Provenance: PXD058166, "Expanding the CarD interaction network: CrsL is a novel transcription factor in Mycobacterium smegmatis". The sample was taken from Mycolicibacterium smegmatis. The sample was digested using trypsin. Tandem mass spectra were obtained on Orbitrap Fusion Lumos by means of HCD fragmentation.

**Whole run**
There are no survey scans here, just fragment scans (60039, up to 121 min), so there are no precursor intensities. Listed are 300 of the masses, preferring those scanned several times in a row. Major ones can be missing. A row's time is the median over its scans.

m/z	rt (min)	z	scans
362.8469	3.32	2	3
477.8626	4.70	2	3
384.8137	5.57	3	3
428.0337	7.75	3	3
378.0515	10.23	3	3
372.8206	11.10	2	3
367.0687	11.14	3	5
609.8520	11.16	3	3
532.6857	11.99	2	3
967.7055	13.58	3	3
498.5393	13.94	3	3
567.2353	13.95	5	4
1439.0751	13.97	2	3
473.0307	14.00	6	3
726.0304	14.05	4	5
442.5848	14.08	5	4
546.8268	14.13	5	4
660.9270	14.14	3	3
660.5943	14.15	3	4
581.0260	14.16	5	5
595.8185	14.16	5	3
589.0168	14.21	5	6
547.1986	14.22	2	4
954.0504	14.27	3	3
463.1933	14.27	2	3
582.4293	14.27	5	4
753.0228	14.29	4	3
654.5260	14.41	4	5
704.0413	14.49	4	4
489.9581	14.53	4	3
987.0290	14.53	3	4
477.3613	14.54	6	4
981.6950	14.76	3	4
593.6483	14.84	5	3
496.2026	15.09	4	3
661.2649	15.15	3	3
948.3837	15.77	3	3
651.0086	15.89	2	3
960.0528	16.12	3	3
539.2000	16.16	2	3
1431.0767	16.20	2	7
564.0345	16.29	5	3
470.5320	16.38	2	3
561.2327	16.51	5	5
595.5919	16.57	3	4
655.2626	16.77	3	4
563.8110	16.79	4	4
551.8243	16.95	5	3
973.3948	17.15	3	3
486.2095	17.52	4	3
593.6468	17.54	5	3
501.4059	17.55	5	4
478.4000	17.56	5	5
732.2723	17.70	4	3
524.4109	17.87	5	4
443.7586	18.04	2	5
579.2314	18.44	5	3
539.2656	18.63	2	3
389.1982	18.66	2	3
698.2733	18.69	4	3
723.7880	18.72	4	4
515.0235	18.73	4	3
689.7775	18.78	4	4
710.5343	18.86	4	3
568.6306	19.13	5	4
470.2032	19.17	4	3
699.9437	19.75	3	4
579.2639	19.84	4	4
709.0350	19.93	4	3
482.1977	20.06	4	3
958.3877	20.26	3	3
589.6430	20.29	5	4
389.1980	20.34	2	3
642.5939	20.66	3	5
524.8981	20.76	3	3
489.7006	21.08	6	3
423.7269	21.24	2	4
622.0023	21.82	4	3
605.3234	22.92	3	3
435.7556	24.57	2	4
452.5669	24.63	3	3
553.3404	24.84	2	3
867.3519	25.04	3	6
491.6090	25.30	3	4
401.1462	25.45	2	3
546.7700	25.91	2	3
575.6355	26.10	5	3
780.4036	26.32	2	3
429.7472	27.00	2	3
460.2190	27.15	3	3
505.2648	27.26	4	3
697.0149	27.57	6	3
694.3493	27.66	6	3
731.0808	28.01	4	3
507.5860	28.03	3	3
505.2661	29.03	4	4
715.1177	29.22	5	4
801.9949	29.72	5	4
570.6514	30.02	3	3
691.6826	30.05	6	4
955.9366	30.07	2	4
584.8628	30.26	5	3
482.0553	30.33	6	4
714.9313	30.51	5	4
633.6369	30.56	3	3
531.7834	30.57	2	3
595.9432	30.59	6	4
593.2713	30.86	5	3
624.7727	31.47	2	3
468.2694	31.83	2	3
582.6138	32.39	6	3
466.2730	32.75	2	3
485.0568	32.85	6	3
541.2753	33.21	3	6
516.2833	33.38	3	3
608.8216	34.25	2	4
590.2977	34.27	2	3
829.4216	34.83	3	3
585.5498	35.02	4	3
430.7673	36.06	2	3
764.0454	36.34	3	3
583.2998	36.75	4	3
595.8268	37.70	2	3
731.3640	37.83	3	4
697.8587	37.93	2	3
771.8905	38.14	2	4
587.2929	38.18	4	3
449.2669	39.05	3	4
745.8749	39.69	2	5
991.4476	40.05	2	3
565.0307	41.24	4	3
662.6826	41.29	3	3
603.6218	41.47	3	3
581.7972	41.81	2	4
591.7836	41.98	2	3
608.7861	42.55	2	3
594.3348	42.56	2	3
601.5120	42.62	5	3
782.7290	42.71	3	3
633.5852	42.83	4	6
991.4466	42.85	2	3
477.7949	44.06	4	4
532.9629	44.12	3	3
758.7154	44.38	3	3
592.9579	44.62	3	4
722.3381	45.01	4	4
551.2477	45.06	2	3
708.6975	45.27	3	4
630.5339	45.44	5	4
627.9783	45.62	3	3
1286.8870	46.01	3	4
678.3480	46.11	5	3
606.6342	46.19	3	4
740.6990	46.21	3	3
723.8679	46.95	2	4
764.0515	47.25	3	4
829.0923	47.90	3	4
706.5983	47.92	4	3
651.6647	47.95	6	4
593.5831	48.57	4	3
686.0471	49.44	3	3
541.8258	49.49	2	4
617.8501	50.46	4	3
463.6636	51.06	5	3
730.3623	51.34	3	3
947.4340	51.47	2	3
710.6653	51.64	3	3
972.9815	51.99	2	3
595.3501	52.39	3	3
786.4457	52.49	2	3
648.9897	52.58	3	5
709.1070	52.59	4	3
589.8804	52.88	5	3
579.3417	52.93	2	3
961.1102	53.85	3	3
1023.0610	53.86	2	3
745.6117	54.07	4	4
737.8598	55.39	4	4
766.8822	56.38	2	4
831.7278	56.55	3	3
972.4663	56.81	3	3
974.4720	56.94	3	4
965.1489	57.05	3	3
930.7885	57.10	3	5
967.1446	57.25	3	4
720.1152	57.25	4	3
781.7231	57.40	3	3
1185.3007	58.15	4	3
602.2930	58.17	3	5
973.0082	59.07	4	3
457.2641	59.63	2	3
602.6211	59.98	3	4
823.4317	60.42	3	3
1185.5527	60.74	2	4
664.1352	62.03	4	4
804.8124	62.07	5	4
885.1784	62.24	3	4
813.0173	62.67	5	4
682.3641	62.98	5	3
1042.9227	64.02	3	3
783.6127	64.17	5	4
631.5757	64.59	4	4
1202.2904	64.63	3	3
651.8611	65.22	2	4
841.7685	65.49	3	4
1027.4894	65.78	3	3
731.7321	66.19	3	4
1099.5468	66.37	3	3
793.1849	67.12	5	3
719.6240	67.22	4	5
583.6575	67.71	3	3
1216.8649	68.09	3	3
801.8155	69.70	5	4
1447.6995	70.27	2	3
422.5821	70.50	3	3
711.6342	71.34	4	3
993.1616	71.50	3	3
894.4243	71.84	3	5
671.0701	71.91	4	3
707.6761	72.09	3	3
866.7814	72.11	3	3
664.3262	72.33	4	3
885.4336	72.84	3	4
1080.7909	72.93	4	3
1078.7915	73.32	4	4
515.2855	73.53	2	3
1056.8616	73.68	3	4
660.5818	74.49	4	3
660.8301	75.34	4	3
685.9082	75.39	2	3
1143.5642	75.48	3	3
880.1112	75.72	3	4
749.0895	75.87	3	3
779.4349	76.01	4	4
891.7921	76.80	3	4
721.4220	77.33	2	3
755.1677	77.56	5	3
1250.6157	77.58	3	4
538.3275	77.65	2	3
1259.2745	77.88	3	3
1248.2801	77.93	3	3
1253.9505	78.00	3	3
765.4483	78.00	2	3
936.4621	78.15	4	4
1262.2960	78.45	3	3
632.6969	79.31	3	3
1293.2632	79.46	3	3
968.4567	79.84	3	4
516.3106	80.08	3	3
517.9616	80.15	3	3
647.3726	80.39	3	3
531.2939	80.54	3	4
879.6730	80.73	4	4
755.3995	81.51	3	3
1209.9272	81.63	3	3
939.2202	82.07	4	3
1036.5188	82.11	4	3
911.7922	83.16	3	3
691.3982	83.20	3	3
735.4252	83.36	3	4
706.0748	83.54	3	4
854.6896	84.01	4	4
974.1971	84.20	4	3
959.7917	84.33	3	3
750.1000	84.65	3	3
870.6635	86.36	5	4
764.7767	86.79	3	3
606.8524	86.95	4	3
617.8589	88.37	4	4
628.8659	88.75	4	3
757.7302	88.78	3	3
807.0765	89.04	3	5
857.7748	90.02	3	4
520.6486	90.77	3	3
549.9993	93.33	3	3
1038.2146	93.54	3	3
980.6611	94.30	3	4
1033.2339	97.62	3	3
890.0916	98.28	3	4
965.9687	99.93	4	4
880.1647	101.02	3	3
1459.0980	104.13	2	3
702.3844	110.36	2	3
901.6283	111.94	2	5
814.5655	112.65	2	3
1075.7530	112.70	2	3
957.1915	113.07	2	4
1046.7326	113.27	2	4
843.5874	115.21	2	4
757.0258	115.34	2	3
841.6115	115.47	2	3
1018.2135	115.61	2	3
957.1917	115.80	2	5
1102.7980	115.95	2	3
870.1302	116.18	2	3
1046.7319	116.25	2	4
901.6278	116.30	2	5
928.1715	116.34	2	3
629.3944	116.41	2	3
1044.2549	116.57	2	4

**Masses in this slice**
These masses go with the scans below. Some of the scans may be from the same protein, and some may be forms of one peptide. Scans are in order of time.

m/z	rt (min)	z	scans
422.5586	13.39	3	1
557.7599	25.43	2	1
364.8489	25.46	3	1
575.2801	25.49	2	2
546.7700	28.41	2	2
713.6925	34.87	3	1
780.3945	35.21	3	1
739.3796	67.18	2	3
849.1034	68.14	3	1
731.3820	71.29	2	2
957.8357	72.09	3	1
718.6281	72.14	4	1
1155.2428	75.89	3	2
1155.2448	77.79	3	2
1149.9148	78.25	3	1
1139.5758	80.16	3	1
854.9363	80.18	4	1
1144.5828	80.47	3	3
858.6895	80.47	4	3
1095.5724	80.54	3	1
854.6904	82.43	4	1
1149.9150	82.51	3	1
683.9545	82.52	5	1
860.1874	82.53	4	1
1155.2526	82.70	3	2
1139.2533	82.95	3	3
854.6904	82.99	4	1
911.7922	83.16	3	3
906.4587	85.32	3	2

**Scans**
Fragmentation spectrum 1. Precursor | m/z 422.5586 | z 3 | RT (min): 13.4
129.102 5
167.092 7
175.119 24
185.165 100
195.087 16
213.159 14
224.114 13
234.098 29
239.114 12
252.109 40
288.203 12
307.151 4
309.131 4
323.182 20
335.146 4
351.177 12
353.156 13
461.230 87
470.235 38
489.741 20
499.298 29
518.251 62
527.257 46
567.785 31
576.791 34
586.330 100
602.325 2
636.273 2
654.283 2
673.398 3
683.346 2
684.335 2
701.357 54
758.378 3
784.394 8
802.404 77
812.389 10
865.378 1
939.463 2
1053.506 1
Marked peaks: 175.119 y1 +R | 288.203 y2 +L | 499.298 y4 +PN | 586.330 y5 +S | 701.357 y6 +D | 802.404 y7 +T | 939.463 y8 +H | 470.235 y8(2+) | 1053.506 y10 +GG | 527.257 y10(2+) | 576.791 y11(2+) +V | 213.159 b2 +IV | 683.346 y6-H2O | 684.335 y6-NH3 | 784.394 y7-H2O | 461.230 y8-H2O(2+) | 518.251 y10-H2O(2+) | 567.785 y11-H2O(2+) | 185.165 a2 | 167.092 internal GH-CO | 195.087 internal GH | 239.114 internal HT | 252.109 internal GGH | 351.177 internal VGGH | 353.156 internal GGHT
Proposed peptide: IVGGHTDSPNLR
Chance of being right: 99%
Protein: Probable M18 family aminopeptidase 2 (apeB, I7FLC6)

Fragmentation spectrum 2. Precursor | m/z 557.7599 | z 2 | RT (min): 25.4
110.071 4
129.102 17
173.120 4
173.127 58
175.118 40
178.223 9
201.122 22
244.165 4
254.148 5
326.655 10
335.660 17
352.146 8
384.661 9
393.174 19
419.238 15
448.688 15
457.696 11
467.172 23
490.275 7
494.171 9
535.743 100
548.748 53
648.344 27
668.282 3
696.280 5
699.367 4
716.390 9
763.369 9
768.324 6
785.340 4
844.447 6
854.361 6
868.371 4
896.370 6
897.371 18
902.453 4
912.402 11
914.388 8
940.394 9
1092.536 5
Marked peaks: 175.118 y1 +R | 419.238 y3 +PF | 490.275 y4 +A | 648.344 y6 +AS | 763.369 y7 +D | 914.388 y8 +E(+21.98) | 457.696 y8(2+) | 201.122 b2 +TV | 352.146 b3 +E(+21.98) | 467.172 b4 +D | 696.280 b7 +ASA | 940.394 b9 +PF | 897.371 y8-NH3 | 173.127 a2 | 668.282 a7 | 912.402 a9 | 548.748 precursor-H2O(2+)
Proposed peptide: TVEDASAPFR and a sodium ion in place of a proton (+21.982 Da), position not fixed by the fragments
Chance of being right: 90%
Protein: Probable M18 family aminopeptidase 2 (apeB, I7FLC6)

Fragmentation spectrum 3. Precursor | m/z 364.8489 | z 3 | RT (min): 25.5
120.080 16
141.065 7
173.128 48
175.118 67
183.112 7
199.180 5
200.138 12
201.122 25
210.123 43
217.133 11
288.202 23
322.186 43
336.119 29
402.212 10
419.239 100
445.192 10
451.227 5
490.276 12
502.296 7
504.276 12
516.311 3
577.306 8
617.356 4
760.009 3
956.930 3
Against scan 2, the neutral mass is about 21.98 Da lighter. Recurring here: scan 2's b2, y1, y3 and y4. Moved by the same mass: scan 2's b4 to 445.192.
Marked peaks: 175.118 y1 +R | 322.186 y2 +F | 419.239 y3 +P | 210.123 y3(2+) | 490.276 y4 +A | 577.306 y5 +S | 201.122 b2 +TV | 445.192 b4 +ED | 402.212 y3-NH3 | 183.112 b2-H2O | 173.128 a2 | 120.080 imm. F
Proposed peptide: TVEDASAPFR
Chance of being right: 99%
Protein: Probable M18 family aminopeptidase 2 (apeB, I7FLC6)

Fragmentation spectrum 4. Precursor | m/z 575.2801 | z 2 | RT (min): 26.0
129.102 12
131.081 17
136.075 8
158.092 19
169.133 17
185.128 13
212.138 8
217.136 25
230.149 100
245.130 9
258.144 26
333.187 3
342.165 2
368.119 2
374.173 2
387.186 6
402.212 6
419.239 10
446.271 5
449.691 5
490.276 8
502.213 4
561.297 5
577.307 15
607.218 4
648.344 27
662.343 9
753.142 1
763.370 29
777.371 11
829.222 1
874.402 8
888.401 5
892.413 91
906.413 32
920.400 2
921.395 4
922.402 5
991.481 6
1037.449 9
Against scan 3, this peptide measures about 57.02 Da heavier. The peaks in common include that scan's y3, y4 and y5. Moved by the same mass: scan 3's b2 to 258.144, b4 to 502.213.
Marked peaks: 419.239 y3 +PFR | 490.276 y4 +A | 577.307 y5 +S | 648.344 y6 +A | 763.370 y7 +D | 892.413 y8 +E | 991.481 y9 +V | 258.144 b2 +(+57.02)-TV | 387.186 b3 +E | 502.213 b4 +D | 158.092 y1-NH3 | 402.212 y3-NH3 | 874.402 y8-H2O | 131.081 a1 | 230.149 a2
Proposed peptide: (+57.02)-TVEDASAPFR
Chance of being right: 80%
Protein: Probable M18 family aminopeptidase 2 (apeB, I7FLC6), if the peptide is right

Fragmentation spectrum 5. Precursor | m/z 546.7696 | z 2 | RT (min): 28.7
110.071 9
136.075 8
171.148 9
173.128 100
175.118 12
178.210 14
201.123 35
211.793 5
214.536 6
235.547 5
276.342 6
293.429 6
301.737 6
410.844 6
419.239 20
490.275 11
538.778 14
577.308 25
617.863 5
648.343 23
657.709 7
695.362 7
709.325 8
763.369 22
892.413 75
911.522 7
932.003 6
The same neutral mass as scan 3, at another charge, but 3 min later. Shared peaks include scan 3's b2, y1, y3, y4 and y5.
Marked peaks: 175.118 y1 +R | 419.239 y3 +PF | 490.275 y4 +A | 577.308 y5 +S | 648.343 y6 +A | 763.369 y7 +D | 892.413 y8 +E | 201.123 b2 +TV | 173.128 a2
Proposed peptide: TVEDASAPFR
Chance of being right: 99%
Protein: Probable M18 family aminopeptidase 2 (apeB, I7FLC6)

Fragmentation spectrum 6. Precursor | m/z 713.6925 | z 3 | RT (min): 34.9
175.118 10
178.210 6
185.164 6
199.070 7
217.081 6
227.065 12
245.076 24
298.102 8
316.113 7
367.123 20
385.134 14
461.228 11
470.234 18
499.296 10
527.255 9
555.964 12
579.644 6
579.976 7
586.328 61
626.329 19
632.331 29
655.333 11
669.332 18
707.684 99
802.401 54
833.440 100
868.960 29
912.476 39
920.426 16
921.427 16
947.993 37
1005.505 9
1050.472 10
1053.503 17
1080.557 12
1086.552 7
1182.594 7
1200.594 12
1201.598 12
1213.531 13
Compared with scan 1, this peptide measures about 873.40 Da heavier. The peaks in common include scan 1's y1, y4, y5, y7, y8(2+), y10 and y10(2+). Moved by the same mass: scan 1's b2 to 1086.552 (b10 here).
Marked peaks: 175.118 y1 +R | 499.296 y4 +PNL | 586.328 y5 +S | 802.401 y7 +TD | 470.234 y8(2+) +H | 1053.503 y10 +GG | 527.255 y10(2+) | 833.440 y15(2+) | 868.960 y16(2+) +A | 912.476 y17(2+) +S | 947.993 y18(2+) +A | 632.331 y18(3+) | 1005.505 y19(2+) +D | 245.076 b2 +ED | 316.113 b3 +A | 1086.552 b10 | 1200.594 b12 +GG | 669.332 b13(2+) +H | 461.228 y8-H2O(2+) | 227.065 b2-H2O | 298.102 b3-H2O | 385.134 b4-H2O | 1182.594 b12-H2O | 217.081 a2 | 707.684 precursor-H2O(3+) | 1201.598 b12+i
Proposed peptide: EDASAPFRIVGGHTDSPNLR
Chance of being right: 99%
Protein: Probable M18 family aminopeptidase 2 (apeB, I7FLC6)

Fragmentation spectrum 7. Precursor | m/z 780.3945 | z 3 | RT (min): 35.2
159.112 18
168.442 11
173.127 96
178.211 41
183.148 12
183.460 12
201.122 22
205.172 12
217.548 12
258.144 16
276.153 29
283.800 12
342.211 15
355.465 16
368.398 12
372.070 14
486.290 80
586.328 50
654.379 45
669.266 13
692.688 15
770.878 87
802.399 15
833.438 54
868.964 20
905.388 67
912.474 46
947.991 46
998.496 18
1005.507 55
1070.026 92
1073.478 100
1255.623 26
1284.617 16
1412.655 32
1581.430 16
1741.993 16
Relative to scan 6, the neutral mass is about 200.11 Da heavier. The peaks in common include scan 6's y5, y7, y15(2+), y16(2+), y17(2+), y18(2+) and y19(2+).
Marked peaks: 586.328 y5 | 802.399 y7 +TD | 833.438 y15(2+) | 868.964 y16(2+) +A | 912.474 y17(2+) +S | 947.991 y18(2+) +A | 1005.507 y19(2+) +D | 1070.026 y20(2+) +E | 201.122 b2 +TV | 173.127 a2
Proposed peptide: TVEDASAPFRIVGGHTDSPNLR
Chance of being right: 90%
Protein: Probable M18 family aminopeptidase 2 (apeB, I7FLC6)

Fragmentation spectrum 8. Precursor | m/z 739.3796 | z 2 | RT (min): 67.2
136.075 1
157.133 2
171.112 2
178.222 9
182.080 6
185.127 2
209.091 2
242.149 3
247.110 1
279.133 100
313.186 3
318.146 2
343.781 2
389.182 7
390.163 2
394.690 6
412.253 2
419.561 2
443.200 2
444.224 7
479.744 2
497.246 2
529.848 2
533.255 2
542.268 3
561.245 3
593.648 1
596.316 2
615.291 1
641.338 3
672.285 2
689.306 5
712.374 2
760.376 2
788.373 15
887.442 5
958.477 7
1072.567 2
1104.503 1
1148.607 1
Marked peaks: 182.080 y1 +Y | 279.133 y2 +P | 247.110 b2 +M(+15.99)V | 318.146 b3 +A | 561.245 b5 +GW | 689.306 b6 +Q | 788.373 b7 +V | 887.442 b8 +V | 958.477 b9 +A | 389.182 y3-H2O | 390.163 y3-NH3 | 497.246 b5-CH4SO | 533.255 a5 | 760.376 a7 | 157.133 internal AL-CO | 171.112 internal VA | 185.127 internal AL | 242.149 internal LQ | 313.186 internal ALQ | 412.253 internal VALQ | 443.200 internal AGWQ | 136.075 imm. Y
Proposed peptide: M(+15.99)VAGWQVVALQPY
Chance of being right: 99%
Protein: Probable M18 family aminopeptidase 2 (apeB, I7FLC6)

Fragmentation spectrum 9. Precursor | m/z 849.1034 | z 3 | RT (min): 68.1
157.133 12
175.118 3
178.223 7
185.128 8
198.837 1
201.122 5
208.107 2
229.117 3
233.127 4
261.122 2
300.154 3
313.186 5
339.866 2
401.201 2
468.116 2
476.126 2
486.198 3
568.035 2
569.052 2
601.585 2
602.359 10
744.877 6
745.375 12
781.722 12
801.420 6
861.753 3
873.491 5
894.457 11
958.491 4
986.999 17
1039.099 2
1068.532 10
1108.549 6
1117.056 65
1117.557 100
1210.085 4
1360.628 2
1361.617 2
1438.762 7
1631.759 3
Marked peaks: 175.118 y1 +R | 602.359 y6 | 873.491 y8 +RD | 744.877 y13(2+) | 801.420 y14(2+) +L | 894.457 y15(2+) +W | 958.491 y17(2+) +GA | 986.999 y18(2+) +G | 1068.532 y19(2+) +Y | 1117.056 y20(2+) +P | 185.128 b2 +AL | 313.186 b3 +Q | 1108.549 y20-NH3(2+) | 157.133 a2 | 201.122 internal IS | 229.117 internal LD | 233.127 internal PY-CO | 261.122 internal PY | 1117.557 y20(2+)+i
Proposed peptide: ALQPYGGAWLNSWLDRDLGISGR
Chance of being right: 99%
Protein: Probable M18 family aminopeptidase 2 (apeB, I7FLC6)

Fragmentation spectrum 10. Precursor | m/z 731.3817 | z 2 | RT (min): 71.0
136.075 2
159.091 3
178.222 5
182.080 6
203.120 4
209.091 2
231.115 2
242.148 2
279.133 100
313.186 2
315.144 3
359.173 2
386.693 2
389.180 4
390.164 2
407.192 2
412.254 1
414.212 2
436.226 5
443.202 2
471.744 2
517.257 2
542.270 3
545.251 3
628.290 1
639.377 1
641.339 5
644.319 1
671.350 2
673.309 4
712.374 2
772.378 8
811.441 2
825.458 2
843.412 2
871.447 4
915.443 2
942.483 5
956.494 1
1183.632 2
Against scan 8, this peptide measures about 16.00 Da lighter. Recurring here: that scan's y1 and y2. Moved by the same mass: that scan's b2 to 231.115, b5 to 545.251, b6 to 673.309, b7 to 772.378, b8 to 871.447.
Marked peaks: 182.080 y1 +Y | 279.133 y2 +P | 407.192 y3 +Q | 231.115 b2 +MV | 359.173 b4 +AG | 545.251 b5 +W | 673.309 b6 +Q | 772.378 b7 +V | 871.447 b8 +V | 942.483 b9 +A | 1183.632 b11 +LQ | 389.180 y3-H2O | 390.164 y3-NH3 | 203.120 a2 | 517.257 a5 | 242.148 internal LQ | 313.186 internal ALQ | 315.144 internal WQ | 412.254 internal VALQ | 414.212 internal WQV | 443.202 internal AGWQ | 136.075 imm. Y | 159.091 imm. W
Proposed peptide: MVAGWQVVALQPY
Chance of being right: 99%
Protein: Probable M18 family aminopeptidase 2 (apeB, I7FLC6)

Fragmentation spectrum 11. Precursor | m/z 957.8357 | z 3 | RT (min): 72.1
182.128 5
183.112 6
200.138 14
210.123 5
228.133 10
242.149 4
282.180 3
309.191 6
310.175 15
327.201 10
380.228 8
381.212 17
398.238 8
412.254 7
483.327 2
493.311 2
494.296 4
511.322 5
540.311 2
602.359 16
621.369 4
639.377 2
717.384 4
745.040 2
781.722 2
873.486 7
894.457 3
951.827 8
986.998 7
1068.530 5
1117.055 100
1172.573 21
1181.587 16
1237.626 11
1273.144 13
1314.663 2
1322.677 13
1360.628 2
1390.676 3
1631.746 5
Relative to scan 9, the neutral mass is about 326.20 Da heavier. Recurring here: that scan's y6, y8, y15(2+), y18(2+), y19(2+) and y20(2+). Moved by the same mass: scan 9's b2 to 511.322 (b5 here), b3 to 639.377 (b6 here).
Marked peaks: 602.359 y6 | 717.384 y7 +D | 873.486 y8 +R | 894.457 y15(2+) | 986.998 y18(2+) +GGA | 1068.530 y19(2+) +Y | 1117.055 y20(2+) +P | 1237.626 y22(2+) +LQ | 1273.144 y23(2+) +A | 1322.677 y24(2+) +V | 228.133 b2 +QV | 327.201 b3 +V | 398.238 b4 +A | 511.322 b5 +L | 639.377 b6 +Q | 1172.573 y21-NH3(2+) | 210.123 b2-H2O | 309.191 b3-H2O | 310.175 b3-NH3 | 380.228 b4-H2O | 381.212 b4-NH3 | 493.311 b5-H2O | 494.296 b5-NH3 | 621.369 b6-H2O | 200.138 a2 | 483.327 a5 | 951.827 precursor-H2O(3+) | 242.149 internal LQ | 412.254 internal VALQ
Proposed peptide: QVVALQPYGGAWLNSWLDRDLGISGR
Chance of being right: 90%
Protein: Probable M18 family aminopeptidase 2 (apeB, I7FLC6)

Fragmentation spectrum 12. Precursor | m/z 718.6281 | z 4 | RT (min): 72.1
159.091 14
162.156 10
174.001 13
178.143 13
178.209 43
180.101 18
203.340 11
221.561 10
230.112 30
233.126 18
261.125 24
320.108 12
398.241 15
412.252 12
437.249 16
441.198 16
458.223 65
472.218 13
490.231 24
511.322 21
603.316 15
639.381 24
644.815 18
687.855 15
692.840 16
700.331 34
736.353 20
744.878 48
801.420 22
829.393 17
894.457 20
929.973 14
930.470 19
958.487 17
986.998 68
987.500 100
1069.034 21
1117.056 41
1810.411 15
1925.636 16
The same neutral mass as scan 11, in a different charge state and at about the same time. Recurring here: that scan's b4, b5, b6, y15(2+), y18(2+) and y20(2+).
Marked peaks: 437.249 y8(2+) | 687.855 y12(2+) | 744.878 y13(2+) +N | 801.420 y14(2+) +L | 894.457 y15(2+) +W | 929.973 y16(2+) +A | 958.487 y17(2+) +G | 986.998 y18(2+) +G | 1117.056 y20(2+) +PY | 398.241 b4 | 511.322 b5 +L | 639.381 b6 +Q | 412.252 internal VALQ | 159.091 imm. W | 930.470 y16(2+)+i | 987.500 y18(2+)+i
Proposed peptide: QVVALQPYGGAWLNSWLDRDLGISGR
Chance of being right: 90%
Protein: Probable M18 family aminopeptidase 2 (apeB, I7FLC6)

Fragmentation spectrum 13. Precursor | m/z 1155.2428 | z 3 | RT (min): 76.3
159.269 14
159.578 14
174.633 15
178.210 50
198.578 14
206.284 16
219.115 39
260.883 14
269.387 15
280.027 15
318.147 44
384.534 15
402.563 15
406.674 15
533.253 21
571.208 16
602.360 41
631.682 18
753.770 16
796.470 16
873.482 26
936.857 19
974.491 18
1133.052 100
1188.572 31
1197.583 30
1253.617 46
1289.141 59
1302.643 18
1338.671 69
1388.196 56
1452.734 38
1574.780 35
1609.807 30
Marked peaks: 602.360 y6 | 873.482 y8 +RD | 974.491 y17(2+) | 1133.052 y20(2+) +PYG | 1253.617 y22(2+) +LQ | 1289.141 y23(2+) +A | 1338.671 y24(2+) +V | 1388.196 y25(2+) +V | 318.147 b3 +M(+15.99)VA | 1302.643 y11-NH3 | 1188.572 y21-NH3(2+) | 219.115 a2
Proposed peptide: M(+15.99)VAGWQVVALQPYGGAWLNSW(+31.99)LDRDLGISGR
Chance of being right: 25%
Lower-ranked matches: M(+15.99)VAGWQVVALQPYGGAW(+31.99)LNSWLDRDLGISGR (prob. 10%)
Protein: Probable M18 family aminopeptidase 2 (apeB, I7FLC6), if the peptide is right

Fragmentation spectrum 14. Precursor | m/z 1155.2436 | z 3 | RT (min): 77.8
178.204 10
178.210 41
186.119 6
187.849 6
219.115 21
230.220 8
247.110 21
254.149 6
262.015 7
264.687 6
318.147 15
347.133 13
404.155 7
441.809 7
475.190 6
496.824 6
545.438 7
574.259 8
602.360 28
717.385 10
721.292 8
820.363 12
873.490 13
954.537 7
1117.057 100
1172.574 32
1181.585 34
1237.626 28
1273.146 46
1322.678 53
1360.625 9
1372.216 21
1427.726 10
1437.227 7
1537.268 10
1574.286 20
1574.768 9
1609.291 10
Marked peaks: 602.360 y6 | 717.385 y7 +D | 873.490 y8 +R | 1117.057 y20(2+) | 1237.626 y22(2+) +LQ | 1273.146 y23(2+) +A | 1322.678 y24(2+) +V | 1372.216 y25(2+) +V | 247.110 b2 +M(+15.99)V | 318.147 b3 +A | 721.292 b6 +GW(+31.99)Q | 820.363 b7 +V | 1172.574 y21-NH3(2+) | 1427.726 y26-NH3(2+) | 254.149 b3-CH4SO | 219.115 a2 | 347.133 internal W(+31.99)Q | 404.155 internal GW(+31.99)Q | 475.190 internal AGW(+31.99)Q
Proposed peptide: M(+15.99)VAGW(+31.99)QVVALQPYGGAWLNSWLDRDLGISGR
Chance of being right: 40%
Protein: Probable M18 family aminopeptidase 2 (apeB, I7FLC6), if the peptide is right

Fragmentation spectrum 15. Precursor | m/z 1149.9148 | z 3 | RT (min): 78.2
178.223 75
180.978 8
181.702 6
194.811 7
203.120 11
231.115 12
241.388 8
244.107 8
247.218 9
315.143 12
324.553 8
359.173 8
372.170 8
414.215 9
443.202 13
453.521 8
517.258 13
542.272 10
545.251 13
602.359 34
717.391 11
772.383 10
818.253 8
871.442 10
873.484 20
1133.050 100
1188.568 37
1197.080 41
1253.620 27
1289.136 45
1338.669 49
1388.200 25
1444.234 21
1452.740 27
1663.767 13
Marked peaks: 602.359 y6 | 717.391 y7 +D | 873.484 y8 +R | 1133.050 y20(2+) | 1197.080 y21(2+) +Q | 1253.620 y22(2+) +L | 1289.136 y23(2+) +A | 1338.669 y24(2+) +V | 1388.200 y25(2+) +V | 231.115 b2 +MV | 359.173 b4 +AG | 545.251 b5 +W | 772.383 b7 +QV | 871.442 b8 +V | 1188.568 y21-NH3(2+) | 203.120 a2 | 517.258 a5 | 244.107 internal GW | 315.143 internal WQ | 414.215 internal WQV | 443.202 internal AGWQ
Proposed peptide: MVAGWQVVALQPYGGAWLNSW(+31.99)LDRDLGISGR
Chance of being right: 20%
Lower-ranked matches: MVAGWQVVALQPYGGAW(+31.99)LNSWLDRDLGISGR (prob. 20%)
Protein: Probable M18 family aminopeptidase 2 (apeB, I7FLC6), if the peptide is right

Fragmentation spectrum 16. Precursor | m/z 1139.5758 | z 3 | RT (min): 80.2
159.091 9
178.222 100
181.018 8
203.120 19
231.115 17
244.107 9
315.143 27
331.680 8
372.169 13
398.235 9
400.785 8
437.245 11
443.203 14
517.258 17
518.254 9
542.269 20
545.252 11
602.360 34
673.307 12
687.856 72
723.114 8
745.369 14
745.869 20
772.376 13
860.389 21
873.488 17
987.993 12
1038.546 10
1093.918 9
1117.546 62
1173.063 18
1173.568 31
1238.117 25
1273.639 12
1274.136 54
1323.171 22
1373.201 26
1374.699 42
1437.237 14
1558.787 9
Against scan 10, this peptide measures about 1954.96 Da heavier. Recurring here: scan 10's b2, b5, b6 and b7.
Marked peaks: 602.360 y6 | 873.488 y8 +RD | 437.245 y8(2+) | 1374.699 y12 | 687.856 y12(2+) | 745.369 y13(2+) +N(+0.98) | 1117.546 y20(2+) | 1238.117 y22(2+) +LQ | 1273.639 y23(2+) +A | 1323.171 y24(2+) +V | 231.115 b2 +MV | 545.252 b5 +AGW | 673.307 b6 +Q | 772.376 b7 +V | 1173.063 y21-NH3(2+) | 1038.546 b10-NH3 | 203.120 a2 | 517.258 a5 | 244.107 internal GW | 315.143 internal WQ | 398.235 internal QVVA | 443.203 internal AGWQ | 159.091 imm. W | 745.869 y13(2+)+i | 1173.568 y21-NH3(2+)+i
Proposed peptide: MVAGWQVVALQPYGGAWLN(+0.98)SWLDRDLGISGR
Chance of being right: 90%
Protein: Probable M18 family aminopeptidase 2 (apeB, I7FLC6)

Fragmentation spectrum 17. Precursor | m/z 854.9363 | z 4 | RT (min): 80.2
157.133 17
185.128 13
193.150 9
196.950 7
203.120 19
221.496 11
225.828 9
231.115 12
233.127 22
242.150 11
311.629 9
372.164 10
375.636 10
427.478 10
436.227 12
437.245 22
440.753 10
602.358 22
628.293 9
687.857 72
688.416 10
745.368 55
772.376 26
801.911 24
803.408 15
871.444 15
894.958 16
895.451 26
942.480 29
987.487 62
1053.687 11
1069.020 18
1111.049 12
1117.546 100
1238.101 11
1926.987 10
The same neutral mass as scan 16, at another charge and at about the same time. Recurring here: scan 16's b2, b7, y6, y8(2+), y12(2+), y13(2+) and y20(2+).
Marked peaks: 602.358 y6 | 437.245 y8(2+) +RD | 687.857 y12(2+) | 745.368 y13(2+) +N(+0.98) | 801.911 y14(2+) +L | 894.958 y15(2+) +W | 987.487 y18(2+) +GGA | 1069.020 y19(2+) +Y | 1117.546 y20(2+) +P | 231.115 b2 +MV | 772.376 b7 | 871.444 b8 +V | 942.480 b9 +A | 203.120 a2 | 157.133 internal AL-CO | 185.128 internal AL | 242.150 internal LQ | 372.164 internal GWQ
Proposed peptide: MVAGWQVVALQPYGGAWLN(+0.98)SWLDRDLGISGR
Chance of being right: 90%
Protein: Probable M18 family aminopeptidase 2 (apeB, I7FLC6)

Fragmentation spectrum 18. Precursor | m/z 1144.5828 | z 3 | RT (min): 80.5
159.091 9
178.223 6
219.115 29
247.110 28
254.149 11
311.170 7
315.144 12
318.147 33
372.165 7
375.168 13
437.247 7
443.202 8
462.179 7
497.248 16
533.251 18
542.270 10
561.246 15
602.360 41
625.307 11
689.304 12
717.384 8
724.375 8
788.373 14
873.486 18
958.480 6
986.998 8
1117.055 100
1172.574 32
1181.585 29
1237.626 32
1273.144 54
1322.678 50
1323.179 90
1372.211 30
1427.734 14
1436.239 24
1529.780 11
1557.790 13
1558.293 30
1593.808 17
Compared with scan 8, the neutral mass is about 1953.98 Da heavier. Shared peaks include that scan's b2, b3, b5, b6, b7 and b9.
Marked peaks: 602.360 y6 | 717.384 y7 +D | 873.486 y8 +R | 437.247 y8(2+) | 986.998 y18(2+) | 1117.055 y20(2+) +PY | 1237.626 y22(2+) +LQ | 1273.144 y23(2+) +A | 1322.678 y24(2+) +V | 1372.211 y25(2+) +V | 1436.239 y26(2+) +Q | 1557.790 y28(2+) +GW | 247.110 b2 +M(+15.99)V | 318.147 b3 +A | 375.168 b4 +G | 561.246 b5 +W | 689.304 b6 +Q | 788.373 b7 +V | 958.480 b9 +VA | 1172.574 y21-NH3(2+) | 1427.734 y26-NH3(2+) | 254.149 b3-CH4SO | 311.170 b4-CH4SO | 497.248 b5-CH4SO | 625.307 b6-CH4SO | 724.375 b7-CH4SO | 219.115 a2 | 533.251 a5 | 315.144 internal WQ | 372.165 internal GWQ | 443.202 internal AGWQ | 159.091 imm. W | 1323.179 y24(2+)+i | 1558.293 y28(2+)+i
Proposed peptide: M(+15.99)VAGWQVVALQPYGGAWLNSWLDRDLGISGR
Chance of being right: 90%
Protein: Probable M18 family aminopeptidase 2 (apeB, I7FLC6)

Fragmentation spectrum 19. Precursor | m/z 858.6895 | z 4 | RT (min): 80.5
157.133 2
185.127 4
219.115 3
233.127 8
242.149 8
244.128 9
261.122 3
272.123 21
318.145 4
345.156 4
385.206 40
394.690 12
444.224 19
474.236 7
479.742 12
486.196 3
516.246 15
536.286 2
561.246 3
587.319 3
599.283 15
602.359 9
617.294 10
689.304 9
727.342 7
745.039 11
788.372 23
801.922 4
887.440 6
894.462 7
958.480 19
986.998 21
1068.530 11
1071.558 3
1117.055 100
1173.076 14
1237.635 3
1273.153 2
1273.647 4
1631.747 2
The same neutral mass as scan 18, in a different charge state and at about the same time. Recurring here: that scan's b6, b7, b9, y6, y18(2+), y20(2+), y22(2+) and y23(2+).
Marked peaks: 602.359 y6 | 894.462 y15(2+) | 986.998 y18(2+) +GGA | 1068.530 y19(2+) +Y | 1117.055 y20(2+) +P | 745.039 y20(3+) | 1237.635 y22(2+) +LQ | 1273.153 y23(2+) +A | 318.145 b3 +M(+15.99)VA | 561.246 b5 +GW | 689.304 b6 +Q | 788.372 b7 +V | 887.440 b8 +V | 958.480 b9 +A | 1071.558 b10 +L | 219.115 a2 | 157.133 internal AL-CO | 185.127 internal AL | 233.127 internal PY-CO | 242.149 internal LQ | 261.122 internal PY | 1273.647 y23(2+)+i
Proposed peptide: M(+15.99)VAGWQVVALQPYGGAWLNSWLDRDLGISGR
Chance of being right: 90%
Protein: Probable M18 family aminopeptidase 2 (apeB, I7FLC6)

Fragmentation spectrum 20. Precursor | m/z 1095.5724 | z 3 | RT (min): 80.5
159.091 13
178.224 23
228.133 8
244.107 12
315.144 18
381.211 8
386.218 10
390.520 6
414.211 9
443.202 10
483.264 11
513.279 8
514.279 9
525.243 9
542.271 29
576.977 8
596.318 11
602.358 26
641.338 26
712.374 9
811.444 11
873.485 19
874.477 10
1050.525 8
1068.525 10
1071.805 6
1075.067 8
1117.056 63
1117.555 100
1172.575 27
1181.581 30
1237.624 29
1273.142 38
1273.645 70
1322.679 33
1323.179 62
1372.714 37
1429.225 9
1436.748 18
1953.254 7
Compared with scan 11, this peptide measures about 413.21 Da heavier. Recurring here: that scan's y6, y8, y19(2+), y20(2+), y22(2+), y23(2+) and y24(2+). Moved by the same mass: scan 11's b2 to 641.338 (b6 here), b4 to 811.444 (b8 here).
Marked peaks: 602.358 y6 | 873.485 y8 +RD | 1068.525 y19(2+) | 1117.056 y20(2+) +P | 1237.624 y22(2+) +LQ | 1273.142 y23(2+) +A | 1322.679 y24(2+) +V | 228.133 b3 +VAG | 414.211 b4 +W | 542.271 b5 +Q | 641.338 b6 +V | 811.444 b8 +VA | 1172.575 y21-NH3(2+) | 525.243 b5-NH3 | 386.218 a4 | 514.279 a5 | 244.107 internal GW | 315.144 internal WQ | 443.202 internal AGWQ | 513.279 internal WQVV | 159.091 imm. W | 1117.555 y20(2+)+i | 1273.645 y23(2+)+i | 1323.179 y24(2+)+i
Proposed peptide: VAGWQVVALQPYGGAWLNSWLDRDLGISGR
Chance of being right: 90%
Protein: Probable M18 family aminopeptidase 2 (apeB, I7FLC6)

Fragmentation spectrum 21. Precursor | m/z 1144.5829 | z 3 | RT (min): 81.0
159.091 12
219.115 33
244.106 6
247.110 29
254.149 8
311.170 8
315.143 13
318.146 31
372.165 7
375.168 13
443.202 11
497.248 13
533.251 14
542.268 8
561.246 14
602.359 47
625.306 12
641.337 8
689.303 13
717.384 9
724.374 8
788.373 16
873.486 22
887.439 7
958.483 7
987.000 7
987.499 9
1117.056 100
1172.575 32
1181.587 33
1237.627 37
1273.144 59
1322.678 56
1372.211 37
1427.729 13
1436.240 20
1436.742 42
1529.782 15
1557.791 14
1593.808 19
Same precursor as scan 18. Recurring here: that scan's y18(2+), y20(2+), y22(2+), y23(2+), y24(2+), y25(2+), y26(2+) and y28(2+).
Marked peaks: 602.359 y6 | 717.384 y7 +D | 873.486 y8 +R | 987.000 y18(2+) | 1117.056 y20(2+) +PY | 1237.627 y22(2+) +LQ | 1273.144 y23(2+) +A | 1322.678 y24(2+) +V | 1372.211 y25(2+) +V | 1436.240 y26(2+) +Q | 1557.791 y28(2+) +GW | 247.110 b2 +M(+15.99)V | 318.146 b3 +A | 375.168 b4 +G | 561.246 b5 +W | 689.303 b6 +Q | 788.373 b7 +V | 887.439 b8 +V | 958.483 b9 +A | 1172.575 y21-NH3(2+) | 1427.729 y26-NH3(2+) | 254.149 b3-CH4SO | 311.170 b4-CH4SO | 497.248 b5-CH4SO | 625.306 b6-CH4SO | 724.374 b7-CH4SO | 219.115 a2 | 533.251 a5 | 244.106 internal GW | 315.143 internal WQ | 372.165 internal GWQ | 443.202 internal AGWQ | 159.091 imm. W | 987.499 y18(2+)+i | 1436.742 y26(2+)+i
Proposed peptide: M(+15.99)VAGWQVVALQPYGGAWLNSWLDRDLGISGR
Chance of being right: 90%
Protein: Probable M18 family aminopeptidase 2 (apeB, I7FLC6)

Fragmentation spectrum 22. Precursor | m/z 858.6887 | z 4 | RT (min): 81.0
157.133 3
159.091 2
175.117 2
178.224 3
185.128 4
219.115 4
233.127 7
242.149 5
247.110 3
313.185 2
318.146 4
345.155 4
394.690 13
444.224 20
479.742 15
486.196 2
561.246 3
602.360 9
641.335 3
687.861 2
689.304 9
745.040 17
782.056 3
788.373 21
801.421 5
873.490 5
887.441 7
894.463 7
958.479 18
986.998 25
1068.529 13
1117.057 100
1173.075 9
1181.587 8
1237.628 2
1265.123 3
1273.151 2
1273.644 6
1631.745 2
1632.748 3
Same neutral mass as scan 18, at another charge. Shared peaks include that scan's b7, b9, y6, y8, y18(2+), y20(2+), y22(2+) and y23(2+).
Marked peaks: 175.117 y1 +R | 602.360 y6 | 873.490 y8 +RD | 687.861 y12(2+) | 801.421 y14(2+) +LN | 894.463 y15(2+) +W | 986.998 y18(2+) +GGA | 1068.529 y19(2+) +Y | 1117.057 y20(2+) +P | 745.040 y20(3+) | 1237.628 y22(2+) +LQ | 1273.151 y23(2+) +A | 247.110 b2 +M(+15.99)V | 318.146 b3 +A | 561.246 b5 +GW | 689.304 b6 +Q | 788.373 b7 +V | 887.441 b8 +V | 958.479 b9 +A | 219.115 a2 | 157.133 internal AL-CO | 185.128 internal AL | 242.149 internal LQ | 313.185 internal ALQ | 159.091 imm. W | 1273.644 y23(2+)+i
Proposed peptide: M(+15.99)VAGWQVVALQPYGGAWLNSWLDRDLGISGR
Chance of being right: 99%
Protein: Probable M18 family aminopeptidase 2 (apeB, I7FLC6)

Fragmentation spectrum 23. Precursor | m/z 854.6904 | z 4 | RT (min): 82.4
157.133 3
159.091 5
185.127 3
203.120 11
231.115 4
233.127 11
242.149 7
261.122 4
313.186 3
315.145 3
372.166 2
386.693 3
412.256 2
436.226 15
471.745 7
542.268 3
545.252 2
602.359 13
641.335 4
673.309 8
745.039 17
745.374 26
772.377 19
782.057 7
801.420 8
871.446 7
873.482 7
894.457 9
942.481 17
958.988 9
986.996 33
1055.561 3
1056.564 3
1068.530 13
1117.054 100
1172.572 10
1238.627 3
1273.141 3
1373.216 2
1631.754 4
Compared with scan 16, the neutral mass is about 0.97 Da lighter. Recurring here: scan 16's b2, b5, b6, b7, y6 and y8. Moved by the same mass, divided by the ion's charge: scan 16's y20(2+) to 1117.054, y23(2+) to 1273.141.
Marked peaks: 602.359 y6 | 873.482 y8 +RD | 801.420 y14(2+) | 894.457 y15(2+) +W | 986.996 y18(2+) +GGA | 1068.530 y19(2+) +Y | 1117.054 y20(2+) +P | 745.039 y20(3+) | 1273.141 y23(2+) +ALQ | 231.115 b2 +MV | 545.252 b5 +AGW | 673.309 b6 +Q | 772.377 b7 +V | 871.446 b8 +V | 942.481 b9 +A | 1055.561 b10 +L | 1172.572 y21-NH3(2+) | 203.120 a2 | 157.133 internal AL-CO | 185.127 internal AL | 233.127 internal PY-CO | 242.149 internal LQ | 261.122 internal PY | 313.186 internal ALQ | 315.145 internal WQ | 372.166 internal GWQ | 412.256 internal VALQ | 159.091 imm. W | 745.374 y20(3+)+i | 1056.564 b10+i
Proposed peptide: MVAGWQVVALQPYGGAWLNSWLDRDLGISGR
Chance of being right: 90%
Protein: Probable M18 family aminopeptidase 2 (apeB, I7FLC6)

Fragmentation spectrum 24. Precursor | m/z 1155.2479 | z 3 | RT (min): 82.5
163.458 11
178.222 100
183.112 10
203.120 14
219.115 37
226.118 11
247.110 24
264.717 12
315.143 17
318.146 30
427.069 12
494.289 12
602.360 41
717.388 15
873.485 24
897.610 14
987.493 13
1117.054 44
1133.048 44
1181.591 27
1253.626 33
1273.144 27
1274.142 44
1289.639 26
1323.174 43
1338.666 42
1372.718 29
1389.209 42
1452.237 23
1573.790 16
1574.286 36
Marked peaks: no assignments
Proposed peptide: unassigned

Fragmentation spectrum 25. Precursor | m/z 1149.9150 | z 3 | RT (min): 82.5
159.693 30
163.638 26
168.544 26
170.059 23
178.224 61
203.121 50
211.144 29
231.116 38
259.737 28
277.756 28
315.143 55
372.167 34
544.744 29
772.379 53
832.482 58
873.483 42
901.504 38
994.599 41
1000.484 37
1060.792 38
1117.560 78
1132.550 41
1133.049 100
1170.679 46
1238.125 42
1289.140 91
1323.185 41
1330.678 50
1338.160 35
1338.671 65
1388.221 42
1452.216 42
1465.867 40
Marked peaks: 873.483 y8 | 1133.049 y20(2+) | 1289.140 y23(2+) +ALQ | 1338.671 y24(2+) +V | 1388.221 y25(2+) +V | 1452.216 y26(2+) +Q | 231.116 b2 +MV | 772.379 b7 | 203.121 a2 | 315.143 internal AGW | 372.167 internal GWQ
Proposed peptide: MVAGWQVVALQPYGGAW(+31.99)LNSWLDRDLGISGR
Chance of being right: 15%
Lower-ranked matches: MVAGWQVVALQPYGGAWLNSW(+31.99)LDRDLGISGR (prob. 15%)
Protein: Probable M18 family aminopeptidase 2 (apeB, I7FLC6), if the peptide is right

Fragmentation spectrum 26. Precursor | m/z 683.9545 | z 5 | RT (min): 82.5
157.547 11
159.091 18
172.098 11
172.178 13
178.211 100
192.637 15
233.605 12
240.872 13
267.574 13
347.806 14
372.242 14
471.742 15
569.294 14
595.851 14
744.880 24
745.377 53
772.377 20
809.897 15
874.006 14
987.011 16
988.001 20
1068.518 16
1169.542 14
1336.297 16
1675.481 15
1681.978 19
Same neutral mass as scan 23, in a different charge state and at about the same time. Shared peaks include that scan's b7, y18(2+) and y19(2+).
Marked peaks: 744.880 y13(2+) | 987.011 y18(2+) | 1068.518 y19(2+) +Y | 772.377 b7 | 159.091 imm. W
Proposed peptide: MVAGWQVVALQPYGGAWLNSWLDRDLGISGR
Chance of being right: 60%
Protein: Probable M18 family aminopeptidase 2 (apeB, I7FLC6), if the peptide is right

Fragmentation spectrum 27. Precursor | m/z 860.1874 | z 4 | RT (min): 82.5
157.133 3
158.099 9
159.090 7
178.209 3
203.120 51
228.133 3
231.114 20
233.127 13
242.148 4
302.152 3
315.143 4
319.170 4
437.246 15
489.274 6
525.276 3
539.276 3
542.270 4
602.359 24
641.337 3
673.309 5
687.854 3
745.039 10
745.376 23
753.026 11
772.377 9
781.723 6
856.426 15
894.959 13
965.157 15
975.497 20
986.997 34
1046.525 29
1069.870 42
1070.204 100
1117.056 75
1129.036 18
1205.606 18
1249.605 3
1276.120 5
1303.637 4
Marked peaks: no assignments
Proposed peptide: not identified

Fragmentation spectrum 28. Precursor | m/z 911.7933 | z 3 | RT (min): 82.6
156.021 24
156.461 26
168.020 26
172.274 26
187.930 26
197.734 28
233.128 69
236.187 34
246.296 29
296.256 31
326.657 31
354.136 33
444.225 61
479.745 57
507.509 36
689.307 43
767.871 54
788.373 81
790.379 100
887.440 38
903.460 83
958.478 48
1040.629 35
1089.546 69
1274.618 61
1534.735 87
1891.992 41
Compared with scan 22, this peptide measures about 698.37 Da lighter. Shared peaks include scan 22's b6, b7, b8 and b9. Moved by the same mass, divided by the ion's charge: scan 22's y20(2+) to 767.871 (y13(2+) here).
Marked peaks: 790.379 y6 | 903.460 y7 +L | 1089.546 y8 +W | 1274.618 y11 +GGA | 1534.735 y13 +PY | 767.871 y13(2+) | 689.307 b6 | 788.373 b7 +V | 887.440 b8 +V | 958.478 b9 +A
Proposed peptide: M(+15.99)VAGWQVVALQPYGGAWLNSWLDR
Chance of being right: 90%
Protein: Probable M18 family aminopeptidase 2 (apeB, I7FLC6)

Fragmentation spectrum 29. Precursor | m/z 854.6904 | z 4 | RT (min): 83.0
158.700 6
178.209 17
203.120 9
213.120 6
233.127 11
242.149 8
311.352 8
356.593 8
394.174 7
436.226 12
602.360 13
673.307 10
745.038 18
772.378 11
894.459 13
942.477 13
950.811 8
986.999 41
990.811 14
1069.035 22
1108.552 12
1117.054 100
Same precursor as scan 23. Recurring here: that scan's b6, b7, b9, y6, y15(2+), y18(2+), y20(2+) and y20(3+).
Marked peaks: 602.360 y6 | 894.459 y15(2+) | 986.999 y18(2+) +GGA | 1117.054 y20(2+) +PY | 745.038 y20(3+) | 673.307 b6 | 772.378 b7 +V | 942.477 b9 +VA | 1108.552 y20-NH3(2+) | 203.120 a2 | 242.149 internal LQ
Proposed peptide: MVAGWQVVALQPYGGAWLNSWLDRDLGISGR
Chance of being right: 60%
Protein: Probable M18 family aminopeptidase 2 (apeB, I7FLC6), if the peptide is right

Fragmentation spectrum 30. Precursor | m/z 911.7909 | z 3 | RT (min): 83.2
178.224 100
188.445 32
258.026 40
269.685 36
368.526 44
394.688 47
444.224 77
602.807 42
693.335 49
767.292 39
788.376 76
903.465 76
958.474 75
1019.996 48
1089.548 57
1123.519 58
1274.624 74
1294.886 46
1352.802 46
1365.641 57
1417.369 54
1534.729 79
Same precursor as scan 28. Shared peaks include that scan's b7, b9, y7, y8, y11 and y13.
Marked peaks: 903.465 y7 | 1089.548 y8 +W | 1274.624 y11 +GGA | 1534.729 y13 +PY | 788.376 b7 | 958.474 b9 +VA
Proposed peptide: M(+15.99)VAGWQVVALQPYGGAWLNSWLDR
Chance of being right: 90%
Protein: Probable M18 family aminopeptidase 2 (apeB, I7FLC6)

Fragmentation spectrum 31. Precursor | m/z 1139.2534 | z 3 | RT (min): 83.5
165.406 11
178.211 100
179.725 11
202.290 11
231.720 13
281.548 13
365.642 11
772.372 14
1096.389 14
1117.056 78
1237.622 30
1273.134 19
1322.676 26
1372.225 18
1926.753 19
Same neutral mass as scan 23, at another charge. Shared peaks include scan 23's b7, y20(2+) and y23(2+).
Marked peaks: 1117.056 y20(2+) | 1237.622 y22(2+) +LQ | 1273.134 y23(2+) +A | 1322.676 y24(2+) +V | 1372.225 y25(2+) +V | 772.372 b7
Proposed peptide: MVAGWQVVALQPYGGAWLNSWLDRDLGISGR
Chance of being right: 60%
Protein: Probable M18 family aminopeptidase 2 (apeB, I7FLC6), if the peptide is right

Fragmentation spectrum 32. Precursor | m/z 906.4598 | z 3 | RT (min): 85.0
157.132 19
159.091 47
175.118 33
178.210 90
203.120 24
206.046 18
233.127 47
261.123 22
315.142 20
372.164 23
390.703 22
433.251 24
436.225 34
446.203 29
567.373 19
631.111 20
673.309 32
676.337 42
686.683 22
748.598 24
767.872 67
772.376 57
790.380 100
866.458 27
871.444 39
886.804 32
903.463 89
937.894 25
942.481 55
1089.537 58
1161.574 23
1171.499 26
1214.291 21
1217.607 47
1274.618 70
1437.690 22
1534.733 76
Compared with scan 30, this peptide measures about 15.99 Da lighter. Shared peaks include scan 30's y7, y8, y11 and y13. Shifted by that mass: scan 30's b7 to 772.376, b9 to 942.481.
Marked peaks: 175.118 y1 +R | 676.337 y5 | 790.380 y6 +N | 903.463 y7 +L | 1089.537 y8 +W | 1217.607 y10 +GA | 1274.618 y11 +G | 1437.690 y12 +Y | 1534.733 y13 +P | 767.872 y13(2+) | 673.309 b6 | 772.376 b7 +V | 871.444 b8 +V | 942.481 b9 +A | 203.120 a2 | 233.127 internal PY-CO | 261.123 internal PY | 315.142 internal WQ | 372.164 internal GWQ | 446.203 internal QPYG | 159.091 imm. W
Proposed peptide: MVAGWQVVALQPYGGAWLNSWLDR
Chance of being right: 99%
Protein: Probable M18 family aminopeptidase 2 (apeB, I7FLC6)

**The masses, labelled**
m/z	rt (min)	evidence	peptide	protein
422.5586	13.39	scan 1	IVGGHTDSPNLR	apeB
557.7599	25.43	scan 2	TVEDASAPFR plus a sodium ion in place of a proton (+21.982 Da), site not determined	apeB
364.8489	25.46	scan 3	TVEDASAPFR	apeB
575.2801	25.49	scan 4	(+57.02)-TVEDASAPFR (uncertain)	apeB, if the peptide is right
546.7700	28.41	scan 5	TVEDASAPFR	apeB
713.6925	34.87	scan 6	EDASAPFRIVGGHTDSPNLR	apeB
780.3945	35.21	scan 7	TVEDASAPFRIVGGHTDSPNLR	apeB
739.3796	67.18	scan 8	M(+15.99)VAGWQVVALQPY	apeB
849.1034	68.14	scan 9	ALQPYGGAWLNSWLDRDLGISGR	apeB
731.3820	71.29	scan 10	MVAGWQVVALQPY	apeB
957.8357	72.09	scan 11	QVVALQPYGGAWLNSWLDRDLGISGR	apeB
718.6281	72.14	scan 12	QVVALQPYGGAWLNSWLDRDLGISGR	apeB
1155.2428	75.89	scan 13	M(+15.99)VAGWQVVALQPYGGAWLNSW(+31.99)LDRDLGISGR (only a guess)	apeB, if the peptide is right
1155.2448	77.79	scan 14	M(+15.99)VAGW(+31.99)QVVALQPYGGAWLNSWLDRDLGISGR (only a guess)	apeB, if the peptide is right
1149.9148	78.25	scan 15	MVAGWQVVALQPYGGAWLNSW(+31.99)LDRDLGISGR (only a guess)	apeB, if the peptide is right
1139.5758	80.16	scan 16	MVAGWQVVALQPYGGAWLN(+0.98)SWLDRDLGISGR	apeB
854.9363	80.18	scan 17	MVAGWQVVALQPYGGAWLN(+0.98)SWLDRDLGISGR	apeB
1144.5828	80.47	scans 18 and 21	M(+15.99)VAGWQVVALQPYGGAWLNSWLDRDLGISGR	apeB
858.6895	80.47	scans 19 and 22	M(+15.99)VAGWQVVALQPYGGAWLNSWLDRDLGISGR	apeB
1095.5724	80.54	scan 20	VAGWQVVALQPYGGAWLNSWLDRDLGISGR	apeB
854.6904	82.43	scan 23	MVAGWQVVALQPYGGAWLNSWLDRDLGISGR	apeB
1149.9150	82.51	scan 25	MVAGWQVVALQPYGGAW(+31.99)LNSWLDRDLGISGR (only a guess)	apeB, if the peptide is right
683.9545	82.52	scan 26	MVAGWQVVALQPYGGAWLNSWLDRDLGISGR (uncertain)	apeB, if the peptide is right
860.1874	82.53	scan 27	not assigned	-
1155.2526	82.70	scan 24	not assigned	-
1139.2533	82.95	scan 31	MVAGWQVVALQPYGGAWLNSWLDRDLGISGR (uncertain)	apeB, if the peptide is right
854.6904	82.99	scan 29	MVAGWQVVALQPYGGAWLNSWLDRDLGISGR (uncertain)	apeB, if the peptide is right
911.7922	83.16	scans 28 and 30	M(+15.99)VAGWQVVALQPYGGAWLNSWLDR	apeB
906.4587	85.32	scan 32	MVAGWQVVALQPYGGAWLNSWLDR	apeB

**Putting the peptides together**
- Scans 1, 2, 3, 5, 6, 7, 8, 9, 10, 11, 12, 16, 17, 18, 19, 20, 21, 22, 23, 28, 30 and 32: 10 peptides of Probable M18 family aminopeptidase 2 (apeB, I7FLC6). These scans cover residues 62-83 and 91-121 of its 421 residues. Scans 4, 13, 14, 15, 25, 26, 29 and 31 may belong here too.